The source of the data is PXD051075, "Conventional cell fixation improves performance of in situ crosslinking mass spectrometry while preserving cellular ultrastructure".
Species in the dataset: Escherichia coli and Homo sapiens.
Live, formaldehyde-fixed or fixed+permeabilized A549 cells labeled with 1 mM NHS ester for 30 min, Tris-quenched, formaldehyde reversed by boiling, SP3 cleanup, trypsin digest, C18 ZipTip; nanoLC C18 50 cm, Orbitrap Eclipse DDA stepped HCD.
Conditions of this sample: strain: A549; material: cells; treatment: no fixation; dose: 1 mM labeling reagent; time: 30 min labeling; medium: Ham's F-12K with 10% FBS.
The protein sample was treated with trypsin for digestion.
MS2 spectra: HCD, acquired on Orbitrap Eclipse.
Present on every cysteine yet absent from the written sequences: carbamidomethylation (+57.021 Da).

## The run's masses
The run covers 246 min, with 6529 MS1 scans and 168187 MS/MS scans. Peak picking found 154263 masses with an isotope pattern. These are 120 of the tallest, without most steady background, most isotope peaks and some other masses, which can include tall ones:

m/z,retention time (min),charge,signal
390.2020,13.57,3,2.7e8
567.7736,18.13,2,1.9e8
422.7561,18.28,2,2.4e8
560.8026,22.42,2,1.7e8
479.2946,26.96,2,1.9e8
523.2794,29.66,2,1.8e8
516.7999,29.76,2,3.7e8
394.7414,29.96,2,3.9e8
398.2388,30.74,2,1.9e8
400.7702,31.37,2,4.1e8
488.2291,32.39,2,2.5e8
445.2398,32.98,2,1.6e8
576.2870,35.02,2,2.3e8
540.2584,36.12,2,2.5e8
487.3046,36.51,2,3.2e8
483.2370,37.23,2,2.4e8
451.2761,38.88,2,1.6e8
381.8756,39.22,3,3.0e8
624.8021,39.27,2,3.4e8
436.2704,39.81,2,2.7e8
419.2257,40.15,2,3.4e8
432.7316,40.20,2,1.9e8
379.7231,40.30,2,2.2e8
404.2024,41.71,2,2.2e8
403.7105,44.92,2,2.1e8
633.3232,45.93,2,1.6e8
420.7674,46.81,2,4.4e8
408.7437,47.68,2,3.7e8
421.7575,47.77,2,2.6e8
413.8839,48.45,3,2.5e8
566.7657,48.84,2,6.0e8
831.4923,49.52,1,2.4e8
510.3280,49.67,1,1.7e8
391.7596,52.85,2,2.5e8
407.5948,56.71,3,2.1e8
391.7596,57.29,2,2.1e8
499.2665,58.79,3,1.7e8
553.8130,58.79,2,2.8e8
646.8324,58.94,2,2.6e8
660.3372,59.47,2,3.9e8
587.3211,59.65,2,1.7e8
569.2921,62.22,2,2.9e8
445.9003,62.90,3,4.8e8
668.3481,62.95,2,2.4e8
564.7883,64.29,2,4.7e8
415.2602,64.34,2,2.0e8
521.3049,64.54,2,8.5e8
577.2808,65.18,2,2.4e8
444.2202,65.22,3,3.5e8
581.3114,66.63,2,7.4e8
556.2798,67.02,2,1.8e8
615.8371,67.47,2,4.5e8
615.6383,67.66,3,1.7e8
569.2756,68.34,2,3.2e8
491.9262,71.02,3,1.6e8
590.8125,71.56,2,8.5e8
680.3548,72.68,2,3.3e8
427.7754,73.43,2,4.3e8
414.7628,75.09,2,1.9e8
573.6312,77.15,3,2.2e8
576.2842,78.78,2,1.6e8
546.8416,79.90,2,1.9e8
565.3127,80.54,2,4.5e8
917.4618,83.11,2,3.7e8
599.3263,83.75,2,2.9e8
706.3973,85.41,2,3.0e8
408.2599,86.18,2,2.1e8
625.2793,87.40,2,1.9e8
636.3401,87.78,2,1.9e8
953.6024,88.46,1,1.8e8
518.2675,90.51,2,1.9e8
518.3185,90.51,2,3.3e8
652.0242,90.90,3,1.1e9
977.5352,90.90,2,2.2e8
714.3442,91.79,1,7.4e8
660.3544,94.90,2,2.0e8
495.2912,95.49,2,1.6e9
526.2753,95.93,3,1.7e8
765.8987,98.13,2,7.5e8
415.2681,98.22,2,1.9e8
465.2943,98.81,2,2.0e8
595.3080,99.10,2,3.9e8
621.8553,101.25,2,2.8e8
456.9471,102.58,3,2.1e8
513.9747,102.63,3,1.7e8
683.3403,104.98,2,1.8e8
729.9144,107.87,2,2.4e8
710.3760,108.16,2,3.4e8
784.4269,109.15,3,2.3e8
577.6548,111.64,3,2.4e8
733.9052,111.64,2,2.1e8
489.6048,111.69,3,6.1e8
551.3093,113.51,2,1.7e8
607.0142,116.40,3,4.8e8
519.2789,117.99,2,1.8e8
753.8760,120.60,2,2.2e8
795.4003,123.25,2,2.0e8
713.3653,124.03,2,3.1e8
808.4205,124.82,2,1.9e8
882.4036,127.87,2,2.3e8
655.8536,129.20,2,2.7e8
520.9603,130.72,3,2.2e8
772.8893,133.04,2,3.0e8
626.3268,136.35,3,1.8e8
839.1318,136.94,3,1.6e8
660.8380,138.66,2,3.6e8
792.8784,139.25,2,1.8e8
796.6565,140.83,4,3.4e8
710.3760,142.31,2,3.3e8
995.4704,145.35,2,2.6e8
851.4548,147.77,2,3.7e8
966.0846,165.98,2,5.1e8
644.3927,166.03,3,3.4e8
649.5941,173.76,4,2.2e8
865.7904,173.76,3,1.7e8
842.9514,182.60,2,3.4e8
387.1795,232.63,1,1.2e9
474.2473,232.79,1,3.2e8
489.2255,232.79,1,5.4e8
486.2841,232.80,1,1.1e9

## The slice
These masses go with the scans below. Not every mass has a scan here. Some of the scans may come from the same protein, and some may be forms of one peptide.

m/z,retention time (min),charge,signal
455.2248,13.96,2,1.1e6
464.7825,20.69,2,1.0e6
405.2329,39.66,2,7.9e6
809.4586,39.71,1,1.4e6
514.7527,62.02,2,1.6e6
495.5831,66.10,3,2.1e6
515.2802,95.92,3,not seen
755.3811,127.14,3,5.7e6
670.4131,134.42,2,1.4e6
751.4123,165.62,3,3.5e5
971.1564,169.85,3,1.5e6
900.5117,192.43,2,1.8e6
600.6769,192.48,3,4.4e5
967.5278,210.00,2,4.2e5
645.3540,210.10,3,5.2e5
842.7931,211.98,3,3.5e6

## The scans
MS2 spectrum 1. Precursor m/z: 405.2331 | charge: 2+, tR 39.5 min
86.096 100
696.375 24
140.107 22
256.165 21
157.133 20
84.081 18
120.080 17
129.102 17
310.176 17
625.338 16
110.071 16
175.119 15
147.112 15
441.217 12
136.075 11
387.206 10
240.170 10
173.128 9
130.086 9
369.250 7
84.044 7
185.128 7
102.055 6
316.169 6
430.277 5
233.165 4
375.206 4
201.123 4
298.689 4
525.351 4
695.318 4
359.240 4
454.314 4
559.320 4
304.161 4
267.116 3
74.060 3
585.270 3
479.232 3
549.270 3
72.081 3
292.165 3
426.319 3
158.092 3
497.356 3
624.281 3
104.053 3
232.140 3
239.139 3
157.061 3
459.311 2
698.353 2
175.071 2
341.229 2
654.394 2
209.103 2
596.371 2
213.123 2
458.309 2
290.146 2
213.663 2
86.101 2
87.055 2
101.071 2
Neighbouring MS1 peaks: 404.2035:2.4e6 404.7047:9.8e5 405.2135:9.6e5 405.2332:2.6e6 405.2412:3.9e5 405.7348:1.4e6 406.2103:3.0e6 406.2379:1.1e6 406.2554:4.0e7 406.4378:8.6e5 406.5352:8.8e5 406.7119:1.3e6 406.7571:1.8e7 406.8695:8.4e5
Fragment assignments:
y1 +K 147.112
y3 +FM[Oxidation] 441.217
y5 +AL 625.338
y6 +A 696.375
b2 +IA 185.128
b3 +A 256.165
b4 +L 369.250
y1-H2O 129.102
y1-NH3 130.086
a2 157.133
internal ALFM[Oxidation] 479.232
imm(K-NH3) 84.081
imm(L/I) 86.096
imm(M) 104.053
imm(F) 120.080
Proposed peptides:
* IAALFM[Oxidation]K	very likely
Protein: Small G protein signaling modulator 1 (SGSM1, Q2NKQ1)

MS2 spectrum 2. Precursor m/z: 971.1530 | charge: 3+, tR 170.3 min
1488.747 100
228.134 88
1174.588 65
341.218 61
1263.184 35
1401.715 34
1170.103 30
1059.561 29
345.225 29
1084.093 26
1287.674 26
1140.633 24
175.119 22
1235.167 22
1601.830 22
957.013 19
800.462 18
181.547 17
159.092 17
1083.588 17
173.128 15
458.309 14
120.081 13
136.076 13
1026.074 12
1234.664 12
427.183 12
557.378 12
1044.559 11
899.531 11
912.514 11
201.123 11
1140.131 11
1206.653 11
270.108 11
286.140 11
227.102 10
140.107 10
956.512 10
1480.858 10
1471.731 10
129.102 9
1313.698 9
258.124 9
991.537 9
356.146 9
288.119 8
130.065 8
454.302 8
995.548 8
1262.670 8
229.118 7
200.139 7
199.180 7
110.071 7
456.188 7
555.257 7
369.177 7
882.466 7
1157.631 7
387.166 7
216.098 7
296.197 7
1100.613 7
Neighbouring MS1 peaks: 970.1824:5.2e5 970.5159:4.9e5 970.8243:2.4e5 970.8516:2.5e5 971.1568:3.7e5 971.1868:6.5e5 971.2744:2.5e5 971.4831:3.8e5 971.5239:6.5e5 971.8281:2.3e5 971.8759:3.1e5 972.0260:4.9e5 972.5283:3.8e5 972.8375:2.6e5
Fragment assignments:
y7 882.466
y8 +I 995.548
y17++ 957.013
y21++ 1170.103
b2 +WA 258.124
b3 +E 387.166
y1-H2O 129.102
b4-H2O 456.188
b5-H2O 555.257
imm(H) 110.071
imm(F) 120.081
imm(W) 159.092
Proposed peptides:
* WAESVPEEAPGFSN[Deamidated]TSLIILHQLEDK	toss-up
* WAESVPEEAPGFSNTSLIILHQLEDK picked at isotope +1	long shot
Protein: Nuclear pore complex protein Nup133 (NUP133, Q8WUM0), if the peptide is right

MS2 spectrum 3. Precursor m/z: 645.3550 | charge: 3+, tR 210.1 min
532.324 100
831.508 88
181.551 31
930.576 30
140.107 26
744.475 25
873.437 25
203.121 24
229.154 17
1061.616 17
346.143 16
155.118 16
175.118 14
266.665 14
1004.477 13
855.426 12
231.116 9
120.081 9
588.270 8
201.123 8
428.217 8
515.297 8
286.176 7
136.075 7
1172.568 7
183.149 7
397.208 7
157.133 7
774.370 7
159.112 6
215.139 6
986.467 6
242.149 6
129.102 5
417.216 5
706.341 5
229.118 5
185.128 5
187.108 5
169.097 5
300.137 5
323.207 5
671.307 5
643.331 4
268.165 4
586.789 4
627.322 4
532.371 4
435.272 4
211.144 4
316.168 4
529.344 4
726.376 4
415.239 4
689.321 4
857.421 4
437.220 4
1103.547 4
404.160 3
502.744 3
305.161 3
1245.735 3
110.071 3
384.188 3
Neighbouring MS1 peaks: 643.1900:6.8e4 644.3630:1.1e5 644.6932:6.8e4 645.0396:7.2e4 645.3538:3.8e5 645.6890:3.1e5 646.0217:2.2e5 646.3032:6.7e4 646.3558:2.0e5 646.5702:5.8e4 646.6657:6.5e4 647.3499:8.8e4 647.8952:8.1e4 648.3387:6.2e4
Fragment assignments:
y1 +R 175.118
y3 +IF 435.272
y4 +P 532.324
y4++ 266.665
y5++ +L 323.207
y6 +V 744.475
y7 +S 831.508
y8 +V 930.576
y9 +M 1061.616
y10 +K[Propionyl] 1245.735
b2 +VM 231.116
b3 +D 346.143
b5 +LE 588.270
b6 +T 689.321
b7 +K[Propionyl] 873.437
b7++ 437.220
b8 +M 1004.477
b8++ 502.744
b9 +V 1103.547
y2-NH3 305.161
y4-NH3 515.297
b6-H2O 671.307
b7-H2O 855.426
b7-H2O++ 428.217
b8-H2O 986.467
b10-H2O 1172.568
b10-H2O++ 586.789
a2 203.121
internal VS-CO 159.112
internal VS-H2O 169.097
internal LP-CO 183.149
internal VS 187.108
internal DL-CO 201.123
internal LP 211.144
internal DL 229.118
internal TK[Propionyl]-H2O 268.165
internal TK[Propionyl] 286.176
internal K[Propionyl]M 316.168
internal K[Propionyl]MV 415.239
internal TK[Propionyl]M 417.216
imm(F) 120.081
Proposed peptides:
* VMDLETK[Propionyl]MVSVLPIFR	very likely
Protein: NHL repeat-containing protein 2 (NHLRC2, Q8NBF2)

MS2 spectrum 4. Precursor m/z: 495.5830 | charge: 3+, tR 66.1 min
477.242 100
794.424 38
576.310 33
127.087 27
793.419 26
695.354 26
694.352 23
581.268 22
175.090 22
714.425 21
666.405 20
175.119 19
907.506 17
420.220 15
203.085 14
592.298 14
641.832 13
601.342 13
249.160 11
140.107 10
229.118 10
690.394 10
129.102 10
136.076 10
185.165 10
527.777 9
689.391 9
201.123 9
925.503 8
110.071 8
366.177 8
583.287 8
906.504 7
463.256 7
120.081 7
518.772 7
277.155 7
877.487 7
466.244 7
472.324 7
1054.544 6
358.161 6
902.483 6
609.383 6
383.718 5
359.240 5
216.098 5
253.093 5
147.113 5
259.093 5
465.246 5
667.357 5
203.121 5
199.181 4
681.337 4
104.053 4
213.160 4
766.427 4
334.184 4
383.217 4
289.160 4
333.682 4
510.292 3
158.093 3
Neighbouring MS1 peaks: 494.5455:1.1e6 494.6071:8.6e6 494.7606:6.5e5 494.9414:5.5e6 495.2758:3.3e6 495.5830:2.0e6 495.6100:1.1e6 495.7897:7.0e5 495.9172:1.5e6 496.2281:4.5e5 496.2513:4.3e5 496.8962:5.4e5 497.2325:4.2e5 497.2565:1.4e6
Fragment assignments:
y1 +R 175.119
y2 +K[Propionyl] 359.240
y3 +L 472.324
y4 +H 609.383
y5 +G 666.405
y7 +MQ 925.503
y7++ 463.256
y8 +E 1054.544
y8++ 527.777
y9++ +E 592.298
y10++ +V 641.832
b2 +AM 203.085
y1-NH3 158.093
y8-H2O++ 518.772
a2 175.090
internal VEE 358.161
imm(M) 104.053
imm(H) 110.071
Proposed peptides:
* AMVEEMQGHLK[Propionyl]R	very likely
Protein: Transducin beta-like protein 2 (TBL2, Q9Y4P3)

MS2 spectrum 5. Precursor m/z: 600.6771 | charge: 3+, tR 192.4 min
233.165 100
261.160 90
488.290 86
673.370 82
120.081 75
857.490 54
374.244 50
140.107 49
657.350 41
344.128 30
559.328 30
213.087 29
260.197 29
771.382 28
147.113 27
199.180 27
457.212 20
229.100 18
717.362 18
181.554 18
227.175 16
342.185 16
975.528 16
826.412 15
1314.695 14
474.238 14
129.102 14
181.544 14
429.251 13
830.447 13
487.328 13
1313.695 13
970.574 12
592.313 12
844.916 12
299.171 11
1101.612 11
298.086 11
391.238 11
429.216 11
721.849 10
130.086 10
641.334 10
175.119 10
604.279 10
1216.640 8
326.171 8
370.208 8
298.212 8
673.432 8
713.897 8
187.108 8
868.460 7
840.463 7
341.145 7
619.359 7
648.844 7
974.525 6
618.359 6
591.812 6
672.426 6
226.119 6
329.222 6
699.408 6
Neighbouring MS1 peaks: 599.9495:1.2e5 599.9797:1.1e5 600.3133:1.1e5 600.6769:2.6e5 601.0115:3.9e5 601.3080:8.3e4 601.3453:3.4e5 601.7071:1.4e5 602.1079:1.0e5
Fragment assignments:
y1 +K 147.113
y2 +L 260.197
y3 +M 391.238
y4 +P 488.290
y5 +A 559.328
y6 +N 673.370
y7 +K[Propionyl] 857.490
y7++ 429.251
y8 +L 970.574
y9 +M 1101.612
y10 +D 1216.640
y11 +P 1313.695
y11++ 657.350
y12++ +L 713.897
b2 +FL 261.160
b3 +I 374.244
b4 +L 487.328
b6 +PD 699.408
b7 +M 830.447
y1-H2O 129.102
y1-NH3 130.086
y7-NH3 840.463
y11-NH3++ 648.844
a2 233.165
internal LI-CO 199.180
internal PD 213.087
internal LI 227.175
internal PM 229.100
internal LK[Propionyl] 298.212
internal K[Propionyl]N 299.171
internal LPD 326.171
internal PML 342.185
internal PDM 344.128
internal K[Propionyl]NA 370.208
internal LPDM 457.212
internal PDMLK[Propionyl] 641.334
imm(F) 120.081
y11 isotope 1314.695
Proposed peptides:
* FLILPDMLK[Propionyl]NAPMLK	very likely
Protein: Small nuclear ribonucleoprotein Sm D3 (SNRPD3, P62318)

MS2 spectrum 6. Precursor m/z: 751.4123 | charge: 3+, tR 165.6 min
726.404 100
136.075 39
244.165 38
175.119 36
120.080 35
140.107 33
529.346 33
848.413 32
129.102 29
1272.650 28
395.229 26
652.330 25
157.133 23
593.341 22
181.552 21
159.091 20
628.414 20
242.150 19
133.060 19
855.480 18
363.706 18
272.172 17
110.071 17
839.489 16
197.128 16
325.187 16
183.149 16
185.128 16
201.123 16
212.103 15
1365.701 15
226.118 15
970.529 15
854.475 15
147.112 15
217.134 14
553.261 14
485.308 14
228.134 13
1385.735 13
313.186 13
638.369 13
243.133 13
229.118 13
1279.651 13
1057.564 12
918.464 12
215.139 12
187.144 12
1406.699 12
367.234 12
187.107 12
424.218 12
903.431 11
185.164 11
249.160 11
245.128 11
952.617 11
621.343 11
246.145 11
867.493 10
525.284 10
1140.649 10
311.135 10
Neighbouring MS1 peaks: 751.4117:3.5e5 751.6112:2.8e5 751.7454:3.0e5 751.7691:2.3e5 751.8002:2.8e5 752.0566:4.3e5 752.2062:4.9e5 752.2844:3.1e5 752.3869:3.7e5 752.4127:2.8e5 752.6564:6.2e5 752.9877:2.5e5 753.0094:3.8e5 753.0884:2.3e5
Fragment assignments:
y1 +R 175.119
y6 726.404
y6++ 363.706
y7 +L 839.489
y8 +M 970.529
y9 +S 1057.564
y12 +GGT 1272.650
y13 +I 1385.735
b2 +QL 242.150
b3 +A 313.186
b8 867.493
b4-H2O 424.218
b6-NH3 652.330
internal IGG 228.134
imm(H) 110.071
imm(F) 120.080
Proposed peptides:
* QLAENLVVIGGTSMLPGFLHR	very likely
Protein: Actin-related protein 10 (ACTR10, Q9NZ32)

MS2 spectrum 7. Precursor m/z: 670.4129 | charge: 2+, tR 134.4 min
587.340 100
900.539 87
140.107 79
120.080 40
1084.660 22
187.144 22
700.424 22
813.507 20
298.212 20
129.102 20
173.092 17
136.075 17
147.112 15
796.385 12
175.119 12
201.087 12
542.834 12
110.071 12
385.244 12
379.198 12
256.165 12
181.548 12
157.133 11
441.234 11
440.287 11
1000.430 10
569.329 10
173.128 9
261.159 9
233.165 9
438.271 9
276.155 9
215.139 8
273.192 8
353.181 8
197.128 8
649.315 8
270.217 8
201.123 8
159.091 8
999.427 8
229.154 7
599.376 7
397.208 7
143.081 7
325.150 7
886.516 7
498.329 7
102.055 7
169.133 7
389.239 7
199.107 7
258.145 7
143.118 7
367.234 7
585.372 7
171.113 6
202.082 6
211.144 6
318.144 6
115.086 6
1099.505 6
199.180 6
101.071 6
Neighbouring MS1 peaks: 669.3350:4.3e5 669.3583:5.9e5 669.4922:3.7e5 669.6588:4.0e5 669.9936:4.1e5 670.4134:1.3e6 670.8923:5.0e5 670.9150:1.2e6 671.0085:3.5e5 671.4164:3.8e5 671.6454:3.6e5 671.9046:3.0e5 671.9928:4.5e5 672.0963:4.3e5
Fragment assignments:
y1 +K 147.112
y2 +E 276.155
y3 +L 389.239
y5 +PT 587.340
y6 +I 700.424
y7 +L 813.507
y8 +S 900.539
y9 +K[Propionyl] 1084.660
y9++ 542.834
y10++ +L 599.376
b2 +AA 143.081
b3 +L 256.165
b4 +K[Propionyl] 440.287
y1-H2O 129.102
y2-H2O 258.145
y5-H2O 569.329
a2 115.086
internal LK[Propionyl]S-H2O 367.234
internal LK[Propionyl]S 385.244
internal PTLE 441.234
internal LK[Propionyl]SL 498.329
imm(E) 102.055
Proposed peptides:
* AALK[Propionyl]SLIPTLEK	very likely
Protein: Pumilio homolog 3 (PUM3, Q15397)

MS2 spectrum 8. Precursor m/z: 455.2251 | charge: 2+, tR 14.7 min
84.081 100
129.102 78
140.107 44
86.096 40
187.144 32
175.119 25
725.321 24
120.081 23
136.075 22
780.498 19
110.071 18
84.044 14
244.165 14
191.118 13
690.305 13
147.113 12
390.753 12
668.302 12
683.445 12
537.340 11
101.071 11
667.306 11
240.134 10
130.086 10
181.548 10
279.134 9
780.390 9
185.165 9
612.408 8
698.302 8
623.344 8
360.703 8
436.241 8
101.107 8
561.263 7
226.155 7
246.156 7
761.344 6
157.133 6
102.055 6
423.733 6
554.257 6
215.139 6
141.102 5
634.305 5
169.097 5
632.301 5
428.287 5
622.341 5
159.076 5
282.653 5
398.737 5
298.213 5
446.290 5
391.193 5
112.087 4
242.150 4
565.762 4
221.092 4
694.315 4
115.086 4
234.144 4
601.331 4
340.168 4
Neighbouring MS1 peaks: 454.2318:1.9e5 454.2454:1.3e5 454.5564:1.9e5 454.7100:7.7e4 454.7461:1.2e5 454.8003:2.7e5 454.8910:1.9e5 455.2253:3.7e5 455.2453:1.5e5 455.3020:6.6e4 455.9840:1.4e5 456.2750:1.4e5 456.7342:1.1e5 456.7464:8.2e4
Fragment assignments:
y1 +R 175.119
y2 +A 246.156
y5 +YEE 667.306
a1 101.107
imm(E-H2O) 84.044
imm(K-NH3) 84.081
imm(E) 102.055
imm(R-NH3) 112.087
imm(Y) 136.075
Proposed peptides:
* KNYEEAR	likely
Protein: Zinc finger MYND domain-containing protein 12 (ZMYND12, Q9H0C1), if the peptide is right

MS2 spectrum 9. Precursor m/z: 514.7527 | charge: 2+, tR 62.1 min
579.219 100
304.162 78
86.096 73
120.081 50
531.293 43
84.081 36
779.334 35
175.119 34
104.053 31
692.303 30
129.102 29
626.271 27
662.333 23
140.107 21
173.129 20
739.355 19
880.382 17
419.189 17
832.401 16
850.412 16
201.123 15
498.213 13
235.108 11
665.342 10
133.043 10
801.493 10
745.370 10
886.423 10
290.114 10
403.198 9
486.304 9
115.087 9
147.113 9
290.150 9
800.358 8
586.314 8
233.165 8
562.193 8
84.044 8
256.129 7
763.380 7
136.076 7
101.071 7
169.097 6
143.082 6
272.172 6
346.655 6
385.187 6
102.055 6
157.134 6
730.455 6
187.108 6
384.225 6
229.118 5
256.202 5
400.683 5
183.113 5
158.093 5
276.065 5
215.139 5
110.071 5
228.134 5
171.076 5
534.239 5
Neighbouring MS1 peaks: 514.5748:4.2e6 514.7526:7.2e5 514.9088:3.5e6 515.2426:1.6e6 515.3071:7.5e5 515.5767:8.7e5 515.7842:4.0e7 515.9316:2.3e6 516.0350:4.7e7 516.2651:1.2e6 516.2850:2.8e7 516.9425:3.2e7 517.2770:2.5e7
Fragment assignments:
y1 +R 175.119
y3 +YC 498.213
y4 +Q 626.271
y5 +L 739.355
y6 +F 886.423
b2 +AA 143.082
b3 +F 290.150
b5 +LQ 531.293
y1-NH3 158.093
a2 115.087
imm(Q-NH3) 84.044
imm(L/I) 86.096
imm(Q) 101.071
imm(F) 120.081
imm(C(cam)) 133.043
imm(Y) 136.076
Proposed peptides:
* AAFLQYCR	near certain
Protein: Nuclear pore complex protein Nup133 (NUP133, Q8WUM0)
Looks chimeric with: KPASFMTSICDER (3+, m/z 514.57): y2 304.162, b4 384.225, y3 419.189, y4 579.219, b6 662.333, y5 692.303, b7 763.380, y6 779.334, b8 850.412, y7 880.382

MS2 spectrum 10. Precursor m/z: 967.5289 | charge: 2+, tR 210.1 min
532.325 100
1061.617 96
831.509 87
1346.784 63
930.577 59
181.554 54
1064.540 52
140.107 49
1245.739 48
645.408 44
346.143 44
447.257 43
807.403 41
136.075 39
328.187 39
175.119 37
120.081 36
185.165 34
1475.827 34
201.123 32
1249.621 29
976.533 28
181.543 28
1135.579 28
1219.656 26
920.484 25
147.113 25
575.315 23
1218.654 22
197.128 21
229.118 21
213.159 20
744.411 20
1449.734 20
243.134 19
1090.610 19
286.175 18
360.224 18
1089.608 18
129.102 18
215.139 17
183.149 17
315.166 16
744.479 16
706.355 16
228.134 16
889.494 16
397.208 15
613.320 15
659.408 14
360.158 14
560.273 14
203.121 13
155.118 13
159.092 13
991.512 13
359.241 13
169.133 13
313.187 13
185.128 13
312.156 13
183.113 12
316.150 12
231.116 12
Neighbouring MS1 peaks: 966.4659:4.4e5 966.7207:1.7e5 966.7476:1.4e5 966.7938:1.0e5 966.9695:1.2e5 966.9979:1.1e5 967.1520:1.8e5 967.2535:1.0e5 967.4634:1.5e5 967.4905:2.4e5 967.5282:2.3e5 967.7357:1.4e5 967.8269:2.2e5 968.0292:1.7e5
The same neutral mass as scan 3, at another charge and at about the same time. Shared peaks include scan 3's b3, y1, y4, y6, y7, y8, y9 and y10.
Fragment assignments:
y1 +R 175.119
y4 +PIF 532.325
y5 +L 645.408
y6 +V 744.479
y7 +S 831.509
y8 +V 930.577
y9 +M 1061.617
y10 +K[Propionyl] 1245.739
y11 +T 1346.784
y12 +E 1475.827
b2 +VM 231.116
b3 +D 346.143
a2 203.121
internal VSV 286.175
internal MDL 360.158
imm(F) 120.081
Proposed peptides:
* VMDLETK[Propionyl]MVSVLPIFR	very likely
Protein: NHL repeat-containing protein 2 (NHLRC2, Q8NBF2)

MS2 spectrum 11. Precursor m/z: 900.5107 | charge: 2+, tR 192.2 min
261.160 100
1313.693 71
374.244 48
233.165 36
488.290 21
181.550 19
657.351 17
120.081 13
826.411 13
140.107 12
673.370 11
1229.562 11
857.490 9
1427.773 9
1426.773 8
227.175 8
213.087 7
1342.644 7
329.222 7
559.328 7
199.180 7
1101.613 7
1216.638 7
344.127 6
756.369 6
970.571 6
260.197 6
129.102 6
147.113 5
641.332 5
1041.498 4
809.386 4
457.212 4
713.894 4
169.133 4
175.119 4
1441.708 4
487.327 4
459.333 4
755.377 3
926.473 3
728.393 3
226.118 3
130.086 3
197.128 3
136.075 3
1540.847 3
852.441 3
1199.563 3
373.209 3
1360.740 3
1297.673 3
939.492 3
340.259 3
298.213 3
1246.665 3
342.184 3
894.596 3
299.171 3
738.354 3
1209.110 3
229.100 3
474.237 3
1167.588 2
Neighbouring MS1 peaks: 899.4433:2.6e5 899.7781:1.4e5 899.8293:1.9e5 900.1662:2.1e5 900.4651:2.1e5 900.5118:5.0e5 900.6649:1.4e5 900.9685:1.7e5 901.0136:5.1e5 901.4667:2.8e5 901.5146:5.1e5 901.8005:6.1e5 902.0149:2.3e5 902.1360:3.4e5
The same neutral mass as scan 5, in a different charge state and at about the same time. Recurring here: that scan's y6, y7, y8, y9, y10, y11, y11++ and y12++.
Fragment assignments:
y1 +K 147.113
y2 +L 260.197
y4 +PM 488.290
y5 +A 559.328
y6 +N 673.370
y7 +K[Propionyl] 857.490
y8 +L 970.571
y9 +M 1101.613
y10 +D 1216.638
y11 +P 1313.693
y11++ 657.351
y12 +L 1426.773
y12++ 713.894
b2 +FL 261.160
b3 +I 374.244
b4 +L 487.327
y1-H2O 129.102
y1-NH3 130.086
a2 233.165
a4 459.333
internal LI-CO 199.180
internal PD 213.087
internal LI 227.175
internal PM 229.100
internal LK[Propionyl] 298.213
internal K[Propionyl]N 299.171
internal LIL 340.259
internal PML 342.184
internal PDM 344.127
internal LPDM 457.212
internal PDMLK[Propionyl] 641.332
internal PDMLK[Propionyl]N 755.377
imm(F) 120.081
y12 isotope 1427.773
Proposed peptides:
* FLILPDMLK[Propionyl]NAPMLK	very likely
Protein: Small nuclear ribonucleoprotein Sm D3 (SNRPD3, P62318)

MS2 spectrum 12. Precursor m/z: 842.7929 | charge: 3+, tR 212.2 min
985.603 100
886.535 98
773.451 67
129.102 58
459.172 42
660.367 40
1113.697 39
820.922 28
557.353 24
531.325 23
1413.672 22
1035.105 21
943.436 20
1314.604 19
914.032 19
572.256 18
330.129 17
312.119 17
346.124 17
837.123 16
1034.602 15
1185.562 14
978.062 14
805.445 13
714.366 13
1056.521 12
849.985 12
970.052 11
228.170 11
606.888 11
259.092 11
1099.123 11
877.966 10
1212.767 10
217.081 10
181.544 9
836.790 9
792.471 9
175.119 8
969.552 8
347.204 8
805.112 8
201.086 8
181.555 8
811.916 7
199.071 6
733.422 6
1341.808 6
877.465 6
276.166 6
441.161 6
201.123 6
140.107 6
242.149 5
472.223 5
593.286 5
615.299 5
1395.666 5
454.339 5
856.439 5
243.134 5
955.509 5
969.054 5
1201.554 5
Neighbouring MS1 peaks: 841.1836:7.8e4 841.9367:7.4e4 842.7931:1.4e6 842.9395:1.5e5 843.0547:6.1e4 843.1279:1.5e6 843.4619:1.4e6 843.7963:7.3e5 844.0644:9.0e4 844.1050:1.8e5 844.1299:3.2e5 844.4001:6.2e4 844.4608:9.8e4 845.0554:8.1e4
Fragment assignments:
y1 +R 175.119
y12 1341.808
y17++ 978.062
y18++ +L 1034.602
y19++ +E 1099.123
b10 1185.562
b10++ 593.286
y17-H2O++ 969.054
y17-NH3++ 969.552
a2 201.123
parent-H2O+++ 836.790
parent-NH3+++ 837.123
y17-NH3++ isotope 970.052
y18++ isotope 1035.105
Proposed peptides:
* DITELFSQ[Deamidated]LHVSSKPEKLARAR	long shot
Protein: Protein FAM114A2 (FAM114A2, Q9NRY5), if the peptide is right

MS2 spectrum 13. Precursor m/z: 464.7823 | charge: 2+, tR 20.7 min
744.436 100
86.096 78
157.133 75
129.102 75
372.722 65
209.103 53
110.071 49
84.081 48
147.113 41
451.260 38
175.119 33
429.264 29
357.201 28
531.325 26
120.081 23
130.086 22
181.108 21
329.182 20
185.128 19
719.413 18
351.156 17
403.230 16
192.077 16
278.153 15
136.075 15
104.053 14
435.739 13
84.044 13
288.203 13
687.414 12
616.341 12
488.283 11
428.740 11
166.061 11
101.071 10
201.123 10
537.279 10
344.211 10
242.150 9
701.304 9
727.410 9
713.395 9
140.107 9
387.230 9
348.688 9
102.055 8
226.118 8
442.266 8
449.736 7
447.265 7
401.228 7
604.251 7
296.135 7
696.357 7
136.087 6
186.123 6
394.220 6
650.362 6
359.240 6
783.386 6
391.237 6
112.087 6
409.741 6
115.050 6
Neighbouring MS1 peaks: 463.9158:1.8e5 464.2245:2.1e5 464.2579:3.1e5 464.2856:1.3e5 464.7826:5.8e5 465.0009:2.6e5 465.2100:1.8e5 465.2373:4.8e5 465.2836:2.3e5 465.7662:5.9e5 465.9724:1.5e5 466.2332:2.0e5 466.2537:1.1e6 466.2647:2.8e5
Fragment assignments:
y1 +K 147.113
y6 687.414
y6++ 344.211
y7 +G 744.436
y7++ 372.722
y8++ +L 429.264
b2 +AL 185.128
b3 +G 242.150
y1-H2O 129.102
y1-NH3 130.086
y7-NH3 727.410
a2 157.133
imm(E-H2O) 84.044
imm(K-NH3) 84.081
imm(L/I) 86.096
imm(E) 102.055
imm(R-NH3) 112.087
Proposed peptides:
* ALGAEAIRK	toss-up
Looks chimeric with: AHSIQIMK (2+, m/z 464.26): b2 209.103, y2 278.153, b3 296.135, y3 391.237, b5 537.279, b6 650.362, y6 719.413

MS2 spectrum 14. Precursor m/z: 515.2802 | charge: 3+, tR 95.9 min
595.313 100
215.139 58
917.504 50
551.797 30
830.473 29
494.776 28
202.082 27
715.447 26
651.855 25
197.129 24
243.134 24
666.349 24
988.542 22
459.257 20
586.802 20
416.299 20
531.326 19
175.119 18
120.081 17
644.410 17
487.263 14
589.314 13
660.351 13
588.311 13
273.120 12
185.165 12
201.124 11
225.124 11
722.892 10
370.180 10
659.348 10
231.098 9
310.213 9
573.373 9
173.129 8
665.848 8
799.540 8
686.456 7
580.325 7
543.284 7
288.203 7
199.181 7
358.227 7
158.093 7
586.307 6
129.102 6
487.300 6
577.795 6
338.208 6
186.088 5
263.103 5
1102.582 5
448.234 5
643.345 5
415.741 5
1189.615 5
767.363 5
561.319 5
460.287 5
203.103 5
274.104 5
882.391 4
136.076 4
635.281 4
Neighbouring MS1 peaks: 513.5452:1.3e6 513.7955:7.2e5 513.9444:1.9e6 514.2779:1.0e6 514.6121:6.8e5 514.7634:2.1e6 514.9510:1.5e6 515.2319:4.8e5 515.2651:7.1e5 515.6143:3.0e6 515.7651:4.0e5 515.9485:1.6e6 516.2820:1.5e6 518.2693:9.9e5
Fragment assignments:
y7 830.473
y7++ 415.741
y8 +S 917.504
y8++ 459.257
y10++ +M[Oxidation]I 589.314
y13++ +GLP 722.892
y1-H2O 129.102
b8-H2O 767.363
Proposed peptides:
* [Acetyl]-GGLPM[Oxidation]ISASLQQRK	very likely
Protein: Citrate lyase subunit beta (citE, Q8XBS2, Escherichia coli)

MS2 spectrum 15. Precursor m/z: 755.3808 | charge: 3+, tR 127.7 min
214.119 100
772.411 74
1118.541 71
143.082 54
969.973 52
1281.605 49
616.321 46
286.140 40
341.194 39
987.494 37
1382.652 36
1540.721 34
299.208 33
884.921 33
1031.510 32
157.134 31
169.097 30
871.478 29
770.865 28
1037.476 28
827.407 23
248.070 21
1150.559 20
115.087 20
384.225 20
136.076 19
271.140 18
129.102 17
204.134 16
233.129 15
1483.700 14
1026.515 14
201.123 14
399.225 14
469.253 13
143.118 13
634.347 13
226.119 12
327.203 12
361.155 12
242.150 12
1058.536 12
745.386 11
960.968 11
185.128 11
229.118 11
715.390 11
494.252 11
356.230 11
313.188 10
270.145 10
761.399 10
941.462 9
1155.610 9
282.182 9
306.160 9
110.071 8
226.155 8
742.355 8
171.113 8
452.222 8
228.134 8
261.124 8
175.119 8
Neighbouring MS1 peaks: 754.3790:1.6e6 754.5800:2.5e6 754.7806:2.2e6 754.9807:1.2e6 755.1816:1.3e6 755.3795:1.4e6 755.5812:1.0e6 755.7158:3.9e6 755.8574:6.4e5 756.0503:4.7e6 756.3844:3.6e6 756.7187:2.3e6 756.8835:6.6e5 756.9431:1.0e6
Fragment assignments: none made
Proposed peptides: no confident match

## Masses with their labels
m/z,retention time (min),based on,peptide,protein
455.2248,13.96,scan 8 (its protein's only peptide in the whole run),KNYEEAR (uncertain),"ZMYND12, if the peptide is right (rests on one peptide)"
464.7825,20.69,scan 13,ALGAEAIRK (uncertain),-
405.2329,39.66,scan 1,IAALFM[Oxidation]K,SGSM1
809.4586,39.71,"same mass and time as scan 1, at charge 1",IAALFM[Oxidation]K,SGSM1
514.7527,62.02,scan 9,AAFLQYCR,NUP133
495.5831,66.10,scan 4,AMVEEMQGHLK[Propionyl]R,TBL2
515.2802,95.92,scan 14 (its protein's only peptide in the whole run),[Acetyl]-GGLPM[Oxidation]ISASLQQRK,citE (rests on one peptide)
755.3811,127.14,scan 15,not assigned,-
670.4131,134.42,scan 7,AALK[Propionyl]SLIPTLEK,PUM3
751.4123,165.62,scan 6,QLAENLVVIGGTSMLPGFLHR,ACTR10
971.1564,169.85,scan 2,WAESVPEEAPGFSN[Deamidated]TSLIILHQLEDK (only a guess),"NUP133, if the peptide is right"
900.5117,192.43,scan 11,FLILPDMLK[Propionyl]NAPMLK,SNRPD3
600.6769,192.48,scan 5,FLILPDMLK[Propionyl]NAPMLK,SNRPD3
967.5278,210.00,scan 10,VMDLETK[Propionyl]MVSVLPIFR,NHLRC2
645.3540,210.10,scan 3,VMDLETK[Propionyl]MVSVLPIFR,NHLRC2
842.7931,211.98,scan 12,DITELFSQ[Deamidated]LHVSSKPEKLARAR (only a guess),"FAM114A2, if the peptide is right"